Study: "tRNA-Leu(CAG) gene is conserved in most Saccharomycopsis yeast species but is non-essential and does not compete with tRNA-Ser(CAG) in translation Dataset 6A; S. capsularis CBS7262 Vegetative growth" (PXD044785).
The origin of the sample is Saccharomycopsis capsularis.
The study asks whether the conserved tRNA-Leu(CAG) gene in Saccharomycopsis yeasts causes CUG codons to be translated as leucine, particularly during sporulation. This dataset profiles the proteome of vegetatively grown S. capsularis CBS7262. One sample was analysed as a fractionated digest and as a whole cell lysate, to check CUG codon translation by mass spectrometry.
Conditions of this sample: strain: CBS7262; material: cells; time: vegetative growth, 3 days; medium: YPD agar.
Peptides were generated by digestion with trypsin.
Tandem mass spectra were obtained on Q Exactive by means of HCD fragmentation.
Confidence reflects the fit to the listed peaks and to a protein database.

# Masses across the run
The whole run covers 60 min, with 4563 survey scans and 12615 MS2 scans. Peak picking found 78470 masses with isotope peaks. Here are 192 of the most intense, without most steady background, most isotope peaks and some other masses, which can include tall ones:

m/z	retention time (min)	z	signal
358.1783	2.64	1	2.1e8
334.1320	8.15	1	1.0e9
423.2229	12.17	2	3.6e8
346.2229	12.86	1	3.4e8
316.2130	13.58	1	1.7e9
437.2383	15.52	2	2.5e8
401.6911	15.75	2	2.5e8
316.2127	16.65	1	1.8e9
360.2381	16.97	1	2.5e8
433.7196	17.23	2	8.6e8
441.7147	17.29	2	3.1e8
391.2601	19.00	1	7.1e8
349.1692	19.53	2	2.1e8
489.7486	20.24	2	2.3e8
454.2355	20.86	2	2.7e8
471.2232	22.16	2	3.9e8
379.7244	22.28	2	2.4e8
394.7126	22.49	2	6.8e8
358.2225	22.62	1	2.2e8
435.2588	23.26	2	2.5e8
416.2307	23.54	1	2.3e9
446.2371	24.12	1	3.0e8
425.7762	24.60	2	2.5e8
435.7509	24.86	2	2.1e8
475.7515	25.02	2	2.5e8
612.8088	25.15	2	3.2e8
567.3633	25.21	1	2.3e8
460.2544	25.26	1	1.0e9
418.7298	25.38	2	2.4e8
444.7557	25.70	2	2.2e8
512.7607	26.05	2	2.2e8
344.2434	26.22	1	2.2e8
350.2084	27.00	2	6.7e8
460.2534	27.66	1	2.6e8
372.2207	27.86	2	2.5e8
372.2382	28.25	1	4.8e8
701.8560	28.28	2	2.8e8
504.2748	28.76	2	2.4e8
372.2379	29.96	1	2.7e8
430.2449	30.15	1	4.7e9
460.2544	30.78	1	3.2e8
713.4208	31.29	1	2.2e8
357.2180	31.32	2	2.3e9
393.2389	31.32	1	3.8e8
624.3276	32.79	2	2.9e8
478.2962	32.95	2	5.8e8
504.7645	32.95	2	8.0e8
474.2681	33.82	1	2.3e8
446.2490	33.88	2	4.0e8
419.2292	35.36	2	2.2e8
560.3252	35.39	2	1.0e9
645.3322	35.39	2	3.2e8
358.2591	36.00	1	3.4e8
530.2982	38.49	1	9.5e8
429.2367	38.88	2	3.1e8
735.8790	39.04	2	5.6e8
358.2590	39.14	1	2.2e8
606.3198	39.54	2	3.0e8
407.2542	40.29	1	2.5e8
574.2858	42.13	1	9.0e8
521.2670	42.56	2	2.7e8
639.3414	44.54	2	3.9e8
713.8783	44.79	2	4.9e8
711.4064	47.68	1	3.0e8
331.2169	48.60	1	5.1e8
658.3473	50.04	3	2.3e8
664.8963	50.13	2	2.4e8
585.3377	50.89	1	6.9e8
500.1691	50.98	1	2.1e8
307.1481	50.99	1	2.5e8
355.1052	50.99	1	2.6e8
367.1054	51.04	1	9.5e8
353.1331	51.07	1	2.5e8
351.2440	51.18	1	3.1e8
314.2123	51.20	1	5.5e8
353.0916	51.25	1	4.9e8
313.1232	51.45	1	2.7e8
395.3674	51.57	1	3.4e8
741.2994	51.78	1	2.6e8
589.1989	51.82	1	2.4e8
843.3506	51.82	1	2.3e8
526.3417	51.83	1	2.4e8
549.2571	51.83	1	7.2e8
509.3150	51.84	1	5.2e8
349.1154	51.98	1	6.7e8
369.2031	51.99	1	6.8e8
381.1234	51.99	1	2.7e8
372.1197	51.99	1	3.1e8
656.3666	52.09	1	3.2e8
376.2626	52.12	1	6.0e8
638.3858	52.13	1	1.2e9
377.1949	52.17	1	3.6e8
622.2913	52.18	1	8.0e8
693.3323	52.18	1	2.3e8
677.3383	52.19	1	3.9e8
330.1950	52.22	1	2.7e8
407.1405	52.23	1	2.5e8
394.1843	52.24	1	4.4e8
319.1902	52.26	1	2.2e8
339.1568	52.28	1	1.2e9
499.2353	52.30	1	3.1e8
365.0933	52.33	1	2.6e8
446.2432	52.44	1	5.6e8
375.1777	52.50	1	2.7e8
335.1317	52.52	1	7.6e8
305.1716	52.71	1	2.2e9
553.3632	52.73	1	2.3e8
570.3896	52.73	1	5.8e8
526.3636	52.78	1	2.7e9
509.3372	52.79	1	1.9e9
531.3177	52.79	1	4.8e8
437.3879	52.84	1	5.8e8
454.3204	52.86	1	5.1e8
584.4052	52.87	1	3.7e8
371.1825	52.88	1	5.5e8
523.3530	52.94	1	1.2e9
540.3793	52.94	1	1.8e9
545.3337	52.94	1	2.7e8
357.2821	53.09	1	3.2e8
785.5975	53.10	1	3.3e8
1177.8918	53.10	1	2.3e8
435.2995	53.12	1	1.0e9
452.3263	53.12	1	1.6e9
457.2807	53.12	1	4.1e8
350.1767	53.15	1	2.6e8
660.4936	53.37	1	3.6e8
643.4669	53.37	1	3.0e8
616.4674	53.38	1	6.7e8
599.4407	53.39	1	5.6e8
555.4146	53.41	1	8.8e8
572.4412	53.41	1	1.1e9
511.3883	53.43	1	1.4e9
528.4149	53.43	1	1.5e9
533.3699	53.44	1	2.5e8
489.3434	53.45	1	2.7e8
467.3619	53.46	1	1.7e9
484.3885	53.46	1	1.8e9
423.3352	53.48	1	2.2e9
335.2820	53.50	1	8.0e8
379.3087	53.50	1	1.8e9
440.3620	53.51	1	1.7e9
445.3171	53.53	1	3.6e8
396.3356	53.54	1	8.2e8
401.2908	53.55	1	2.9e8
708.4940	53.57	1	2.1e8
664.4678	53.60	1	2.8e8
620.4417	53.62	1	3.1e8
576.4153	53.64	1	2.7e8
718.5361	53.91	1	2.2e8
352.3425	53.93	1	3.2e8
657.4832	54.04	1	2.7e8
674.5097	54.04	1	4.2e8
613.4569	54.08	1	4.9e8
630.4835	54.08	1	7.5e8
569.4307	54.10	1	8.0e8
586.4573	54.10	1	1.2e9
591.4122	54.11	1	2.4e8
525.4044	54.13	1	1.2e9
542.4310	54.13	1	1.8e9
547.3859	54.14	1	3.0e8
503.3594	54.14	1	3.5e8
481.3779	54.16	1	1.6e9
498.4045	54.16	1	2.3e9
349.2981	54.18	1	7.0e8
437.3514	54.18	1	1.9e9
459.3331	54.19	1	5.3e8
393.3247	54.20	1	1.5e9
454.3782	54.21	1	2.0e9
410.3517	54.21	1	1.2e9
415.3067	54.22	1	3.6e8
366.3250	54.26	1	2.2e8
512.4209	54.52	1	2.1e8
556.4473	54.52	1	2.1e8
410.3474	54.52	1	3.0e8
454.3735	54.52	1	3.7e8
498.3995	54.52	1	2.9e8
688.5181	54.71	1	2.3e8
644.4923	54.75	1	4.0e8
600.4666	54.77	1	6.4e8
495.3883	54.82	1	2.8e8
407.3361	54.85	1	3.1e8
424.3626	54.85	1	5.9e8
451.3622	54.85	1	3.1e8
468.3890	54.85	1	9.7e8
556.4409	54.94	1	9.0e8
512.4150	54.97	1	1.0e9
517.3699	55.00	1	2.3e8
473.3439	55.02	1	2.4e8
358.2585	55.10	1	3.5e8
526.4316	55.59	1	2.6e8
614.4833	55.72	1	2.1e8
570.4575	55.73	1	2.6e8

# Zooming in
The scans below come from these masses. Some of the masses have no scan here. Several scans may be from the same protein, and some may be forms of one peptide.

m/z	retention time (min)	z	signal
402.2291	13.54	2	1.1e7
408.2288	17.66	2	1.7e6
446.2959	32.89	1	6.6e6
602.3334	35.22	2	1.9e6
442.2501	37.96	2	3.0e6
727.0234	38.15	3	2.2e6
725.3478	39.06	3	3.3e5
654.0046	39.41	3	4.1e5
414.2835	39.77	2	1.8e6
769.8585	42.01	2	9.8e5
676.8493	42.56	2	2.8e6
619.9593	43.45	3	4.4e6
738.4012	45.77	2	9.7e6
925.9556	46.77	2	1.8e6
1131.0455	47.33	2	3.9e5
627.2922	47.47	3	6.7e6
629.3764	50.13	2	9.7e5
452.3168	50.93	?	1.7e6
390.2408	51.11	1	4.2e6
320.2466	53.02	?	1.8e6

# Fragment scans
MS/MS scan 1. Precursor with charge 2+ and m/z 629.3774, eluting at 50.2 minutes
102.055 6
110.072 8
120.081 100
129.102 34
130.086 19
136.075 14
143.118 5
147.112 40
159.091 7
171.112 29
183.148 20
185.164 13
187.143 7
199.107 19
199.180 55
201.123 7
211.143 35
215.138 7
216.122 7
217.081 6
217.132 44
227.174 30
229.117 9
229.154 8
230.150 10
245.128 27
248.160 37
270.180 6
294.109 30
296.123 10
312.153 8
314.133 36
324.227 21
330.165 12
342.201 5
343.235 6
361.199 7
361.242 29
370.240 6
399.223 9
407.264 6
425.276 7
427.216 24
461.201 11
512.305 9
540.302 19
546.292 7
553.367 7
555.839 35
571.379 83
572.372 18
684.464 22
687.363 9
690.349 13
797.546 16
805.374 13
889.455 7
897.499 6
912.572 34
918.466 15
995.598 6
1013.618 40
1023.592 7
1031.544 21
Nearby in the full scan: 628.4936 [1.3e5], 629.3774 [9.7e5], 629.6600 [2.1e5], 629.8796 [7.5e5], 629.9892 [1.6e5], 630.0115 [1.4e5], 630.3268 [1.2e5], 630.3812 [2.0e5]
Ions assigned: 147.112 (y1); 248.160 (y2); 361.242 (y3); 571.379 (y5); 684.464 (y6); 211.143 (b2); 687.363 (b6); 897.499 (b8); 129.102 (y1-H2O); 130.086 (y1-NH3); 230.150 (y2-H2O); 343.235 (y3-H2O); 553.367 (y5-H2O); 183.148 (a2); 324.227 (internal LPL); 425.276 (internal PLLT); 102.055 (imm E); 136.075 (imm Y)
Peptide: (+26)-IAAYELPLLTK
Posterior probability: 0.85
Other contenders: -

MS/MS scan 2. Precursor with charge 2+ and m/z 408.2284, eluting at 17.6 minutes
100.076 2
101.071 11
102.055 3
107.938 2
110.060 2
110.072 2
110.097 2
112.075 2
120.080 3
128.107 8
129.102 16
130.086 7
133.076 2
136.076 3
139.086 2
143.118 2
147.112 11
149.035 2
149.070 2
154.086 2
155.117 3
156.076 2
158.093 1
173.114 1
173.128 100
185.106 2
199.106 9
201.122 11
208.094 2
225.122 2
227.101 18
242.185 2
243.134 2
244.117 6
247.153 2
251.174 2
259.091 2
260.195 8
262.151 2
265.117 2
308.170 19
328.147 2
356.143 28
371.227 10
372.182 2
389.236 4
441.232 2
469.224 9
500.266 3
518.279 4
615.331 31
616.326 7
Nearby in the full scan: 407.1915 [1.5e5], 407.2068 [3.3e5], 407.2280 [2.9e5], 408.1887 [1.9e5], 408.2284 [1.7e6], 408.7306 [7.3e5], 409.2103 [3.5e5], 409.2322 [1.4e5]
Ions assigned: 147.112 (y1); 260.195 (y2); 389.236 (y3); 518.279 (y4); 615.331 (y5); 308.170 (y5++); 201.122 (b2); 129.102 (y1-H2O); 130.086 (y1-NH3); 242.185 (y2-H2O); 371.227 (y3-H2O); 500.266 (y4-H2O); 173.128 (a2); 199.106 (internal TP); 225.122 (internal EL-H2O); 227.101 (internal PE); 243.134 (internal EL); 259.091 (internal EE); 328.147 (internal TPE); 356.143 (internal PEE); 469.224 (internal PEEL); 102.055 (imm E)
Peptide: VTPEELK
Posterior probability: 0.95
Other contenders: -

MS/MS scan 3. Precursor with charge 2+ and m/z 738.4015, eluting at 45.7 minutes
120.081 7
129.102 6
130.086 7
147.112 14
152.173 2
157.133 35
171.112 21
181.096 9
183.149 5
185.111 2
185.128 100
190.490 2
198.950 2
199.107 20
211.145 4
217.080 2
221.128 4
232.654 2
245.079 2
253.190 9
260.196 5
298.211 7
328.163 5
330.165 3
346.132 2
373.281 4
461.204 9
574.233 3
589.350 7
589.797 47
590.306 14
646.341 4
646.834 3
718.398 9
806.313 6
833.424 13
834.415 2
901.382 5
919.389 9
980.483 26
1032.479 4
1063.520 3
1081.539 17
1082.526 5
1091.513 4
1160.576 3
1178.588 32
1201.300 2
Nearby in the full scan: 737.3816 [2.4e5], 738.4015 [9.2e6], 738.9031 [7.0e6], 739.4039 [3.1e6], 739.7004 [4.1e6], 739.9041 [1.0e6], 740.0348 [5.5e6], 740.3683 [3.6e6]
Ions assigned: 147.112 (y1); 260.196 (y2); 373.281 (y3); 718.398 (y6); 833.424 (y7); 980.483 (y8); 1081.539 (y9); 1178.588 (y10); 589.797 (y10++); 646.341 (y11++); 185.128 (b2); 298.211 (b3); 129.102 (y1-H2O); 130.086 (y1-NH3); 1063.520 (y9-H2O); 1160.576 (y10-H2O); 157.133 (a2); 171.112 (internal PT-CO); 181.096 (internal PT-H2O); 183.149 (internal LP-CO); 199.107 (internal PT); 211.145 (internal LP); 217.080 (internal SE); 461.204 (internal PTFD); 120.081 (imm F)
Peptide: IALPTFDSEELIK
Posterior probability: 0.99
Other contenders: -

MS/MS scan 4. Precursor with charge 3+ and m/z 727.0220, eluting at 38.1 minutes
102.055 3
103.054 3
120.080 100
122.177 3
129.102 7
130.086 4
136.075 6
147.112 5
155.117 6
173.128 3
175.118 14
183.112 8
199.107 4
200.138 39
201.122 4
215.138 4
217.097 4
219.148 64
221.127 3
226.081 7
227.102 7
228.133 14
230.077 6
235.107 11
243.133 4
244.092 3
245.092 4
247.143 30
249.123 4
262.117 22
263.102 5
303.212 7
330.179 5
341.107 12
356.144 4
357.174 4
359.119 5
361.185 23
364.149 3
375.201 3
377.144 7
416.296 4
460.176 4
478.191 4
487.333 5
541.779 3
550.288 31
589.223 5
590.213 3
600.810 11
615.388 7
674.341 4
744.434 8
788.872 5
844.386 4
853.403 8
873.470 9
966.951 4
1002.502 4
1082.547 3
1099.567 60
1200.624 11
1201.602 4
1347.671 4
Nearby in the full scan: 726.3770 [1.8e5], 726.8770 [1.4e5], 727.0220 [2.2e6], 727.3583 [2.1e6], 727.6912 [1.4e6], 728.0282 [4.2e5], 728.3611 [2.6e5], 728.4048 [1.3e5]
Ions assigned: 175.118 (y1); 303.212 (y2); 416.296 (y3); 487.333 (y4); 744.434 (y6); 873.470 (y7); 1002.502 (y8); 1099.567 (y9); 550.288 (y9++); 1200.624 (y10); 600.810 (y10++); 1347.671 (y11); 674.341 (y11++); 788.872 (y13++); 375.201 (b3); 200.138 (y3-NH3++); 1082.547 (y9-NH3); 541.779 (y9-NH3++); 199.107 (internal TP); 221.127 (internal FT-CO); 227.102 (internal PE); 228.133 (internal NI); 230.077 (internal DN); 235.107 (internal DF-CO); 249.123 (internal FT); 262.117 (internal FN); 263.102 (internal DF); 356.144 (internal PEE); 364.149 (internal DFT); 377.144 (internal NDF); 478.191 (internal NDFT); 102.055 (imm E); 120.080 (imm F)
Peptide: IFNIDNDFTPEEE(cam)AAIKR
Posterior probability: 0.40
Other contenders: -

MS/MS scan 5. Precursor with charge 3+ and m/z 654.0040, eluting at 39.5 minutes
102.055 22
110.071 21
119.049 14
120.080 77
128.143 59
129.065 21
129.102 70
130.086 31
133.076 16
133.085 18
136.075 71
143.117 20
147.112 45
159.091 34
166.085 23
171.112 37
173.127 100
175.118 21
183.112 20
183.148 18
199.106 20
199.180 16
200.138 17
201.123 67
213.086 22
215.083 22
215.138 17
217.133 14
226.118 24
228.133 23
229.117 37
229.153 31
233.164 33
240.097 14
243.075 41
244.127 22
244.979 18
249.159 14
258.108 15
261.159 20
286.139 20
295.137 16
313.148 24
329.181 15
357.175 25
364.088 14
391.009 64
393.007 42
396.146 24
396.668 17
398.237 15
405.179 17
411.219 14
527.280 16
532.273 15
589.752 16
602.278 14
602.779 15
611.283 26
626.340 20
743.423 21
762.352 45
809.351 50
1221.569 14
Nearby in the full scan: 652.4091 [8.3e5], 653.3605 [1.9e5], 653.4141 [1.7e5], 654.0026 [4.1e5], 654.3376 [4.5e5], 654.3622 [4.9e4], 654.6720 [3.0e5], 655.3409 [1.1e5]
Ions assigned: none
Peptide: none found

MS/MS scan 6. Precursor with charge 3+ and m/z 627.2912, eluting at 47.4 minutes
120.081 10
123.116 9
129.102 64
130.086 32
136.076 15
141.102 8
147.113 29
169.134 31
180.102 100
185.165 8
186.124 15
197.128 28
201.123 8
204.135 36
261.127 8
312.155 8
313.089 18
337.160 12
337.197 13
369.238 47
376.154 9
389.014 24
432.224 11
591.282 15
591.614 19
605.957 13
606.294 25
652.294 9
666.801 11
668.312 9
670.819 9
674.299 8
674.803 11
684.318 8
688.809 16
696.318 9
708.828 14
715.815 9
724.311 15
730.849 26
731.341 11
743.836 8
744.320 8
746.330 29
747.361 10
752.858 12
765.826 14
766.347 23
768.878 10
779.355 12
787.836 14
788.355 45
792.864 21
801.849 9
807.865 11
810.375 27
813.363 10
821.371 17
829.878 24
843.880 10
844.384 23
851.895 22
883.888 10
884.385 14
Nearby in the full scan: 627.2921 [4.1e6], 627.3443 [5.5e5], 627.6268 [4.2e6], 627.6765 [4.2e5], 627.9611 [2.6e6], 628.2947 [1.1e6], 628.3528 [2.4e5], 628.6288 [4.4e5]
Ions assigned: 147.113 (y1); 674.803 (y10++); 731.341 (y11++); 810.375 (y13++); 129.102 (y1-H2O); 130.086 (y1-NH3); 801.849 (y13-NH3++); 120.081 (imm F); 136.076 (imm Y)
Peptide: KMTGLEQM(ox)DFYEKDK selected as M+1
Posterior probability: 0.45
Other contenders: -

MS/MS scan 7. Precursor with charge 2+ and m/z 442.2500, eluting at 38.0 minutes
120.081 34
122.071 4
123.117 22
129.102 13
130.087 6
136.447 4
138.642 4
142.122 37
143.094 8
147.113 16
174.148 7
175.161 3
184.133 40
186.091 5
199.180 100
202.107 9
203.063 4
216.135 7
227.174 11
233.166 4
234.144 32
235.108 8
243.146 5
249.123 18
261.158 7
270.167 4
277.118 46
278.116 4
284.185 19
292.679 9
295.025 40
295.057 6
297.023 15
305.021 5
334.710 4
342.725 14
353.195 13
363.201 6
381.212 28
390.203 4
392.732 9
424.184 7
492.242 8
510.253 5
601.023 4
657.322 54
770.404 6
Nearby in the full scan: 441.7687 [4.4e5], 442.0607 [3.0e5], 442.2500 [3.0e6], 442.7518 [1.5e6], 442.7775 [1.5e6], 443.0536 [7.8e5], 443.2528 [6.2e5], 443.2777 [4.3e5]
Ions assigned: 147.113 (y1); 234.144 (y2); 381.212 (y3); 510.253 (y4); 657.322 (y5); 770.404 (y6); 227.174 (b2); 129.102 (y1-H2O); 130.087 (y1-NH3); 216.135 (y2-H2O); 363.201 (y3-H2O); 492.242 (y4-H2O); 199.180 (a2); 233.166 (internal LF-CO); 235.108 (internal FS); 249.123 (internal FE-CO); 261.158 (internal LF); 277.118 (internal FE); 390.203 (internal LFE); 424.184 (internal FEF); 120.081 (imm F)
Peptide: LLFEFSK
Posterior probability: 0.99
Other contenders: -

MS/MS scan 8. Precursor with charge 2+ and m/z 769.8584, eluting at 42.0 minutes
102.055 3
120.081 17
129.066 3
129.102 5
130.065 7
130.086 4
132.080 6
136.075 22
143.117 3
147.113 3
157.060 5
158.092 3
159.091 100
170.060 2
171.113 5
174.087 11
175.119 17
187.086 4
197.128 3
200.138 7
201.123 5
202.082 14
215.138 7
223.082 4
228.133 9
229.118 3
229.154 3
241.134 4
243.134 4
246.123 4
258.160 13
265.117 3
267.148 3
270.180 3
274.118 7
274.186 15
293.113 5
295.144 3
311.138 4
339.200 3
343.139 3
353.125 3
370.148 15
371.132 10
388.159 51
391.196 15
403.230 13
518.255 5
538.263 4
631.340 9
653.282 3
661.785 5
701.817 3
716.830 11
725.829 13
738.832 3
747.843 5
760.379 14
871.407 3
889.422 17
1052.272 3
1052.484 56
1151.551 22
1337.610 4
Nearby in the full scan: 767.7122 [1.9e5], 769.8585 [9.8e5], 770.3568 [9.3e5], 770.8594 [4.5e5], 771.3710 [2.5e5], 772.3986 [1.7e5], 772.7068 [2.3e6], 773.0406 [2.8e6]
Ions assigned: 175.119 (y1); 274.186 (y2); 403.230 (y3); 518.255 (y4); 631.340 (y5); 760.379 (y6); 889.422 (y7); 1052.484 (y8); 1151.551 (y9); 202.082 (b2); 388.159 (b3); 158.092 (y1-NH3); 871.407 (y7-H2O); 370.148 (b3-H2O); 371.132 (b3-NH3); 174.087 (a2); 201.123 (internal LD-CO); 215.138 (internal EL-CO); 229.118 (internal LD); 243.134 (internal EL); 246.123 (internal SW-CO); 265.117 (internal YE-CO); 274.118 (internal SW); 293.113 (internal YE); 102.055 (imm E); 136.075 (imm Y); 159.091 (imm W)
Peptide: NSWVYEELDQ(deam)VR
Posterior probability: 0.99
Other contenders: -

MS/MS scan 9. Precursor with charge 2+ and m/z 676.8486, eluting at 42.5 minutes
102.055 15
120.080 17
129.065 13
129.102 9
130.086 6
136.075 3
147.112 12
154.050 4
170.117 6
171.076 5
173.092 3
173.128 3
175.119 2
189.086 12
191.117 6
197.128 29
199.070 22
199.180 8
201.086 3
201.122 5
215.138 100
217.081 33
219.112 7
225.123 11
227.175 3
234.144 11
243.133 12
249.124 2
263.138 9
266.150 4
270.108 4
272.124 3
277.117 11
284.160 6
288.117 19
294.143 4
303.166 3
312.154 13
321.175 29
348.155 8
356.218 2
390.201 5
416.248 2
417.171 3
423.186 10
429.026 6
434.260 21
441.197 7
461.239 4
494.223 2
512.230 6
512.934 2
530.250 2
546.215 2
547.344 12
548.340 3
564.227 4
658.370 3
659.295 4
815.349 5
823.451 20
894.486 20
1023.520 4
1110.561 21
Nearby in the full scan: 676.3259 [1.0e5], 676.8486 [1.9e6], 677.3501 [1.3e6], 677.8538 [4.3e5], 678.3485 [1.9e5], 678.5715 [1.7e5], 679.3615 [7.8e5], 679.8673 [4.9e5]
Ions assigned: 147.112 (y1); 234.144 (y2); 321.175 (y3); 434.260 (y4); 547.344 (y5); 823.451 (y7); 894.486 (y8); 1023.520 (y9); 1110.561 (y10); 243.133 (b2); 530.250 (b5); 129.102 (y1-H2O); 130.086 (y1-NH3); 303.166 (y3-H2O); 416.248 (y4-H2O); 658.370 (y6-H2O); 225.123 (b2-H2O); 312.154 (b3-H2O); 441.197 (b4-H2O); 512.230 (b5-H2O); 659.295 (b6-H2O); 102.055 (a1); 215.138 (a2); 173.092 (internal EA-CO); 173.128 (internal IS-CO); 189.086 (internal SE-CO); 191.117 (internal AF-CO); 199.070 (internal SE-H2O); 199.180 (internal IL-CO); 201.086 (internal EA); 201.122 (internal IS); 217.081 (internal SE); 219.112 (internal AF); 227.175 (internal IL); 249.124 (internal FE-CO); 270.108 (internal SEA-H2O); 277.117 (internal FE); 288.117 (internal SEA); 348.155 (internal EAF); 356.218 (internal EIL); 390.201 (internal FEI); 461.239 (internal AFEI); 120.080 (imm F)
Peptide: Q(deam)ISEAFEILSSK
Posterior probability: 0.99
Other contenders: -

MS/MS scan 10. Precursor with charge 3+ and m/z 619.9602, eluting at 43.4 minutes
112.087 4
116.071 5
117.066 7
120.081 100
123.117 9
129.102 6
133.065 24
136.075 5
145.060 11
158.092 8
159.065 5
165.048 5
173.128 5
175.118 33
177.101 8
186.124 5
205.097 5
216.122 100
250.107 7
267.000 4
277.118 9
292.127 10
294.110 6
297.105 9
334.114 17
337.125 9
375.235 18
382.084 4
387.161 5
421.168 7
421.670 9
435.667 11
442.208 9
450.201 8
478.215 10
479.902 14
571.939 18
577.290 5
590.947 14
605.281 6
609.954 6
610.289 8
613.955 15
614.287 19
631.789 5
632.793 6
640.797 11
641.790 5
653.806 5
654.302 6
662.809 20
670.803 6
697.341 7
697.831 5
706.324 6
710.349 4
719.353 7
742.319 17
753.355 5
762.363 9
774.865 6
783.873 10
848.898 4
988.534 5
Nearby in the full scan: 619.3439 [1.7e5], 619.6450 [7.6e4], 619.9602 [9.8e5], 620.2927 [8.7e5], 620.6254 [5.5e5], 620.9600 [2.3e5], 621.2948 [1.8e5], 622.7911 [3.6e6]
Ions assigned: 175.118 (y1); 375.235 (y3); 614.287 (y11++); 662.809 (y12++); 719.353 (y13++); 783.873 (y14++); 571.939 (y15+++); 590.947 (y16+++); 145.060 (b2); 292.127 (b3); 421.168 (b4); 158.092 (y1-NH3); 605.281 (y11-H2O++); 653.806 (y12-H2O++); 654.302 (y12-NH3++); 710.349 (y13-H2O++); 774.865 (y14-H2O++); 848.898 (y15-NH3++); 117.066 (a2); 613.955 (p-H2O+++); 112.087 (imm R-NH3); 120.081 (imm F)
Peptide: SGFELPANIISNSDVTR + a potassium ion in place of a proton (+37.956 Da) (site open)
Posterior probability: 0.40
Other contenders: -

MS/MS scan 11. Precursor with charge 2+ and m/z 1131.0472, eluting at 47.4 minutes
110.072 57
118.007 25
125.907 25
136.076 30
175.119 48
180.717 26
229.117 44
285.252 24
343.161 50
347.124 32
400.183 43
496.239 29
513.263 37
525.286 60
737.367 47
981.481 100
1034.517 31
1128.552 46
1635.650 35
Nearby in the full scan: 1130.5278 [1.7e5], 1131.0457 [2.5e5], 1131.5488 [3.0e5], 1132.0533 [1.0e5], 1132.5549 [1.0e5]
Ions assigned: 175.119 (y1); 525.286 (y4); 737.367 (y6); 981.481 (y8); 1128.552 (y9); 229.117 (b2); 343.161 (b3); 513.263 (b5); 496.239 (b5-NH3); 400.183 (internal N(deam)NVA); 110.072 (imm H)
Peptide: LN(deam)NVALSSDAFFPFPDNVHR
Posterior probability: 0.85
Other contenders: LNN(deam)VALSSDAFFPFPDNVHR (prob. 0.05)

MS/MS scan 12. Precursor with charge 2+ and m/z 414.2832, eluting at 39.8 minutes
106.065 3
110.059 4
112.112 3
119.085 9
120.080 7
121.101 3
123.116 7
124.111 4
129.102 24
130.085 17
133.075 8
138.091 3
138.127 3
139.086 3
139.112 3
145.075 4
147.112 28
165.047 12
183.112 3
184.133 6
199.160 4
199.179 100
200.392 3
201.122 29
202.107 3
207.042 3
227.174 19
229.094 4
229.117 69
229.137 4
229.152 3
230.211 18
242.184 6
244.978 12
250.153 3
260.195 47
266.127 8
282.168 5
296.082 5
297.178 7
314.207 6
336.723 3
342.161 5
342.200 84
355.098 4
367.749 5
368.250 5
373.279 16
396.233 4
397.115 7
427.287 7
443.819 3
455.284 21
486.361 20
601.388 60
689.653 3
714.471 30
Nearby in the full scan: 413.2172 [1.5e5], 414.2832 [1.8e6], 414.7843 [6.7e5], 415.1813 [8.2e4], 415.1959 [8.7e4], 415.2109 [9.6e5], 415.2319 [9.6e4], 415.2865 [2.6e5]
Ions assigned: 147.112 (y1); 260.195 (y2); 373.279 (y3); 486.361 (y4); 601.388 (y5); 714.471 (y6); 227.174 (b2); 342.200 (b3); 455.284 (b4); 129.102 (y1-H2O); 130.085 (y1-NH3); 242.184 (y2-H2O); 199.179 (a2); 314.207 (a3); 427.287 (a4); 201.122 (internal ID-CO); 229.117 (internal ID)
Peptide: LIDIIIK
Posterior probability: 0.30
Other contenders: ILDIIIK (prob. 0.30); LIDLLIK (prob. 0.30)

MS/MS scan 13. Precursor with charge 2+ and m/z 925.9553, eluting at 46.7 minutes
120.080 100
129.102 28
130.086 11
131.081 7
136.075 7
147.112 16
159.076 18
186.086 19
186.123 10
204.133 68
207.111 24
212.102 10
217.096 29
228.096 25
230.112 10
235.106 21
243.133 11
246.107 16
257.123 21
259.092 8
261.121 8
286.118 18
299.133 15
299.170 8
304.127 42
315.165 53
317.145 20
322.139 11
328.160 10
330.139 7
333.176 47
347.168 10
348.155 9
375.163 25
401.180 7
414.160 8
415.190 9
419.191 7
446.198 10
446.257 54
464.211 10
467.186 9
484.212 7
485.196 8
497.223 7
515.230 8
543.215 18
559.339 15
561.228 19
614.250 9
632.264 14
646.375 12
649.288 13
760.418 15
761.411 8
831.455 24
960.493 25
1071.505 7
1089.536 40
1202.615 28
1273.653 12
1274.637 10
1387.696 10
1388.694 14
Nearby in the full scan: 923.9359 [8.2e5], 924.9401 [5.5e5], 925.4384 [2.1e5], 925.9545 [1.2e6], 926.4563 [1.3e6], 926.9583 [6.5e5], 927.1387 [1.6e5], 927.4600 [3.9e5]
Ions assigned: none
Peptide: unidentified

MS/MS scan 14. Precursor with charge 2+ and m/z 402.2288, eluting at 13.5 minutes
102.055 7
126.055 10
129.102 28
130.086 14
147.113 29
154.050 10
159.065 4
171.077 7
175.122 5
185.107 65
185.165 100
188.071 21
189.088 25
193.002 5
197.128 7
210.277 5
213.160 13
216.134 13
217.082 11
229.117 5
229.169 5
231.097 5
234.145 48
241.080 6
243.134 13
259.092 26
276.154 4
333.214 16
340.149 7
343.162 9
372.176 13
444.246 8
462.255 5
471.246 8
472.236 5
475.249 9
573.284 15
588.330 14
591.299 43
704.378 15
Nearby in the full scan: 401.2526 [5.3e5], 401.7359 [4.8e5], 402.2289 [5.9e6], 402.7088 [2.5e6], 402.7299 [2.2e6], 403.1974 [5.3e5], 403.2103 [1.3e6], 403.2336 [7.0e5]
Ions assigned: 147.113 (y1); 234.145 (y2); 333.214 (y3); 462.255 (y4); 591.299 (y5); 704.378 (y6); 213.160 (b2); 471.246 (b4); 129.102 (y1-H2O); 130.086 (y1-NH3); 216.134 (y2-H2O); 444.246 (y4-H2O); 573.284 (y5-H2O); 185.165 (a2); 229.117 (internal EV); 231.097 (internal EE-CO); 241.080 (internal EE-H2O); 243.134 (internal IE); 259.092 (internal EE); 372.176 (internal IEE); 102.055 (imm E)
Peptide: VIEEVSK
Posterior probability: 0.99
Other contenders: -

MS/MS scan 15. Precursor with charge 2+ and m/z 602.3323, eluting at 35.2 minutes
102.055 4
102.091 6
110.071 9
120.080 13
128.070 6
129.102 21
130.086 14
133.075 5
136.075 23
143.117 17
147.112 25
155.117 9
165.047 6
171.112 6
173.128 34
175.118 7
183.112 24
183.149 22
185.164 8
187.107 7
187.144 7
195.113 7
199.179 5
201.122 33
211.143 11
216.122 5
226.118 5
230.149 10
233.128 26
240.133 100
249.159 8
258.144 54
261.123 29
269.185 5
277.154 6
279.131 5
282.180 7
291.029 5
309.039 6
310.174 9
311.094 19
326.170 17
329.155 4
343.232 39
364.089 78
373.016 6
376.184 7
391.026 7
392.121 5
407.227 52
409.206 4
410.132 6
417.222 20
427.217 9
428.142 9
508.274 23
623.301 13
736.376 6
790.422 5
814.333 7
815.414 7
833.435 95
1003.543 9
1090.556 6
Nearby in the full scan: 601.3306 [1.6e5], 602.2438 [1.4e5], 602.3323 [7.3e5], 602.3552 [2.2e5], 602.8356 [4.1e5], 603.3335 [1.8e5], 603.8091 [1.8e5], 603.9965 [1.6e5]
Ions assigned: 147.112 (y1); 407.227 (y3); 508.274 (y4); 623.301 (y5); 833.435 (y7); 417.222 (y7++); 1003.543 (y9); 201.122 (b2); 258.144 (b3); 129.102 (y1-H2O); 130.086 (y1-NH3); 277.154 (y2-NH3); 183.112 (b2-H2O); 240.133 (b3-H2O); 173.128 (a2); 230.149 (a3); 143.117 (internal GL-CO); 171.112 (internal GL); 183.149 (internal LP-CO); 211.143 (internal LP); 233.128 (internal P(ox)F-CO); 261.123 (internal P(ox)F); 326.170 (internal PID); 427.217 (internal PIDT); 120.080 (imm F)
Peptide: LSGLPIDTP(ox)FK
Posterior probability: 0.65
Other contenders: -

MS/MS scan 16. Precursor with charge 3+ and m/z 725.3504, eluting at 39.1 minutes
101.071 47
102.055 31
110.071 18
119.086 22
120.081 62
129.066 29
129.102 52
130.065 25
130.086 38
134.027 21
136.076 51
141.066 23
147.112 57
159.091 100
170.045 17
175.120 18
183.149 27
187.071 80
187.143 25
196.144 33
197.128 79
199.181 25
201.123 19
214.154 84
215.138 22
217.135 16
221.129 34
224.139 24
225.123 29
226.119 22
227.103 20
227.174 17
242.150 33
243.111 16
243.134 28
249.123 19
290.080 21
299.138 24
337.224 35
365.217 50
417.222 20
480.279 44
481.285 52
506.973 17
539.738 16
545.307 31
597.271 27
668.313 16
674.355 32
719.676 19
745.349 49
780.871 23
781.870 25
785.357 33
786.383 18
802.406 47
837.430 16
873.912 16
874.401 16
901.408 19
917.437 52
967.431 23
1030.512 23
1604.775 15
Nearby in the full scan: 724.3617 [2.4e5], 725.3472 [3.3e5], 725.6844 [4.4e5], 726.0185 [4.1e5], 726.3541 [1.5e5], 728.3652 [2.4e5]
Ions assigned: 147.112 (y1); 545.307 (y5); 674.355 (y6); 802.406 (y7); 917.437 (y8); 1030.512 (y9); 745.349 (y13++); 780.871 (y14++); 873.912 (y15++); 242.150 (b2); 129.102 (y1-H2O); 130.086 (y1-NH3); 224.139 (b2-H2O); 225.123 (b2-NH3); 597.271 (b5-NH3); 668.313 (b6-NH3); 837.430 (b8-H2O); 101.071 (a1); 214.154 (a2); 719.676 (p-NH3+++); 102.055 (imm E); 159.091 (imm W)
Peptide: QLGEWAGLC(cam)Q(deam)LDQEGNARK
Posterior probability: 0.95
Other contenders: -

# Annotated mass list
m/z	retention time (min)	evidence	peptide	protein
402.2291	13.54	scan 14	VIEEVSK	Fimbrin (A0AAV5QNU2)
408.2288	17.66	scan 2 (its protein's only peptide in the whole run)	VTPEELK	Integral membrane bound transporter domain-containing protein (A0AAV5QVC5) (rests on one peptide)
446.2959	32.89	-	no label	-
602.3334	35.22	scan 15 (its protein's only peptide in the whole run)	LSGLPIDTP(ox)FK (uncertain)	Chitin biosynthesis protein CHS5 (A0AAV5QVV6), if the peptide is right (rests on one peptide)
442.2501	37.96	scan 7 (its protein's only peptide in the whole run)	LLFEFSK	Histone chaperone (A0AAV5QXG1) (rests on one peptide)
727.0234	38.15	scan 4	IFNIDNDFTPEEE(cam)AAIKR (only a guess)	E3 ubiquitin ligase complex SCF subunit (A0AAV5QFM5), if the peptide is right
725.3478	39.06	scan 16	QLGEWAGLC(cam)Q(deam)LDQEGNARK	40S ribosomal protein S12 (A0AAV5QHS4)
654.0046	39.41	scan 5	no label	-
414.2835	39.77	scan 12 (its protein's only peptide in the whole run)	LIDIIIK (I or L uncertain)	Dynein heavy chain, cytoplasmic (A0AAV5QV13) (rests on one peptide)
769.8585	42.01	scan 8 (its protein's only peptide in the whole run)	NSWVYEELDQ(deam)VR	Electron transfer flavoprotein-ubiquinone oxidoreductase (A0AAV5QF61) (rests on one peptide)
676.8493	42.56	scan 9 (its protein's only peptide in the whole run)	Q(deam)ISEAFEILSSK	Type II HSP40 co-chaperone (A0AAV5QS48) (rests on one peptide)
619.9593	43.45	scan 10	SGFELPANIISNSDVTR and a potassium ion in place of a proton (+37.956 Da), position not fixed by the fragments (only a guess)	L2 (A0AAV5QK44), if the peptide is right
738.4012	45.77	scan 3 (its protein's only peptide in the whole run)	IALPTFDSEELIK	Branched-chain-amino-acid aminotransferase (A0AAV5QUF0) (rests on one peptide)
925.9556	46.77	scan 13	no label	-
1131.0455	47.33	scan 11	LN(deam)NVALSSDAFFPFPDNVHR (site uncertain)	Bifunctional phosphoribosylaminoimidazolecarboxamide formyltransferase/IMP cyclohydrolase (A0AAV5QJJ6)
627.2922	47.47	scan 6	KMTGLEQM(ox)DFYEKDK selected as M+1 (only a guess)	Phenylalanine--tRNA ligase beta subunit (A0AAV5QHX1), if the peptide is right
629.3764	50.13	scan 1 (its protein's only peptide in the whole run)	(+26)-IAAYELPLLTK	Small ribosomal subunit protein mS35 (A0AAV5QNW9) (rests on one peptide)
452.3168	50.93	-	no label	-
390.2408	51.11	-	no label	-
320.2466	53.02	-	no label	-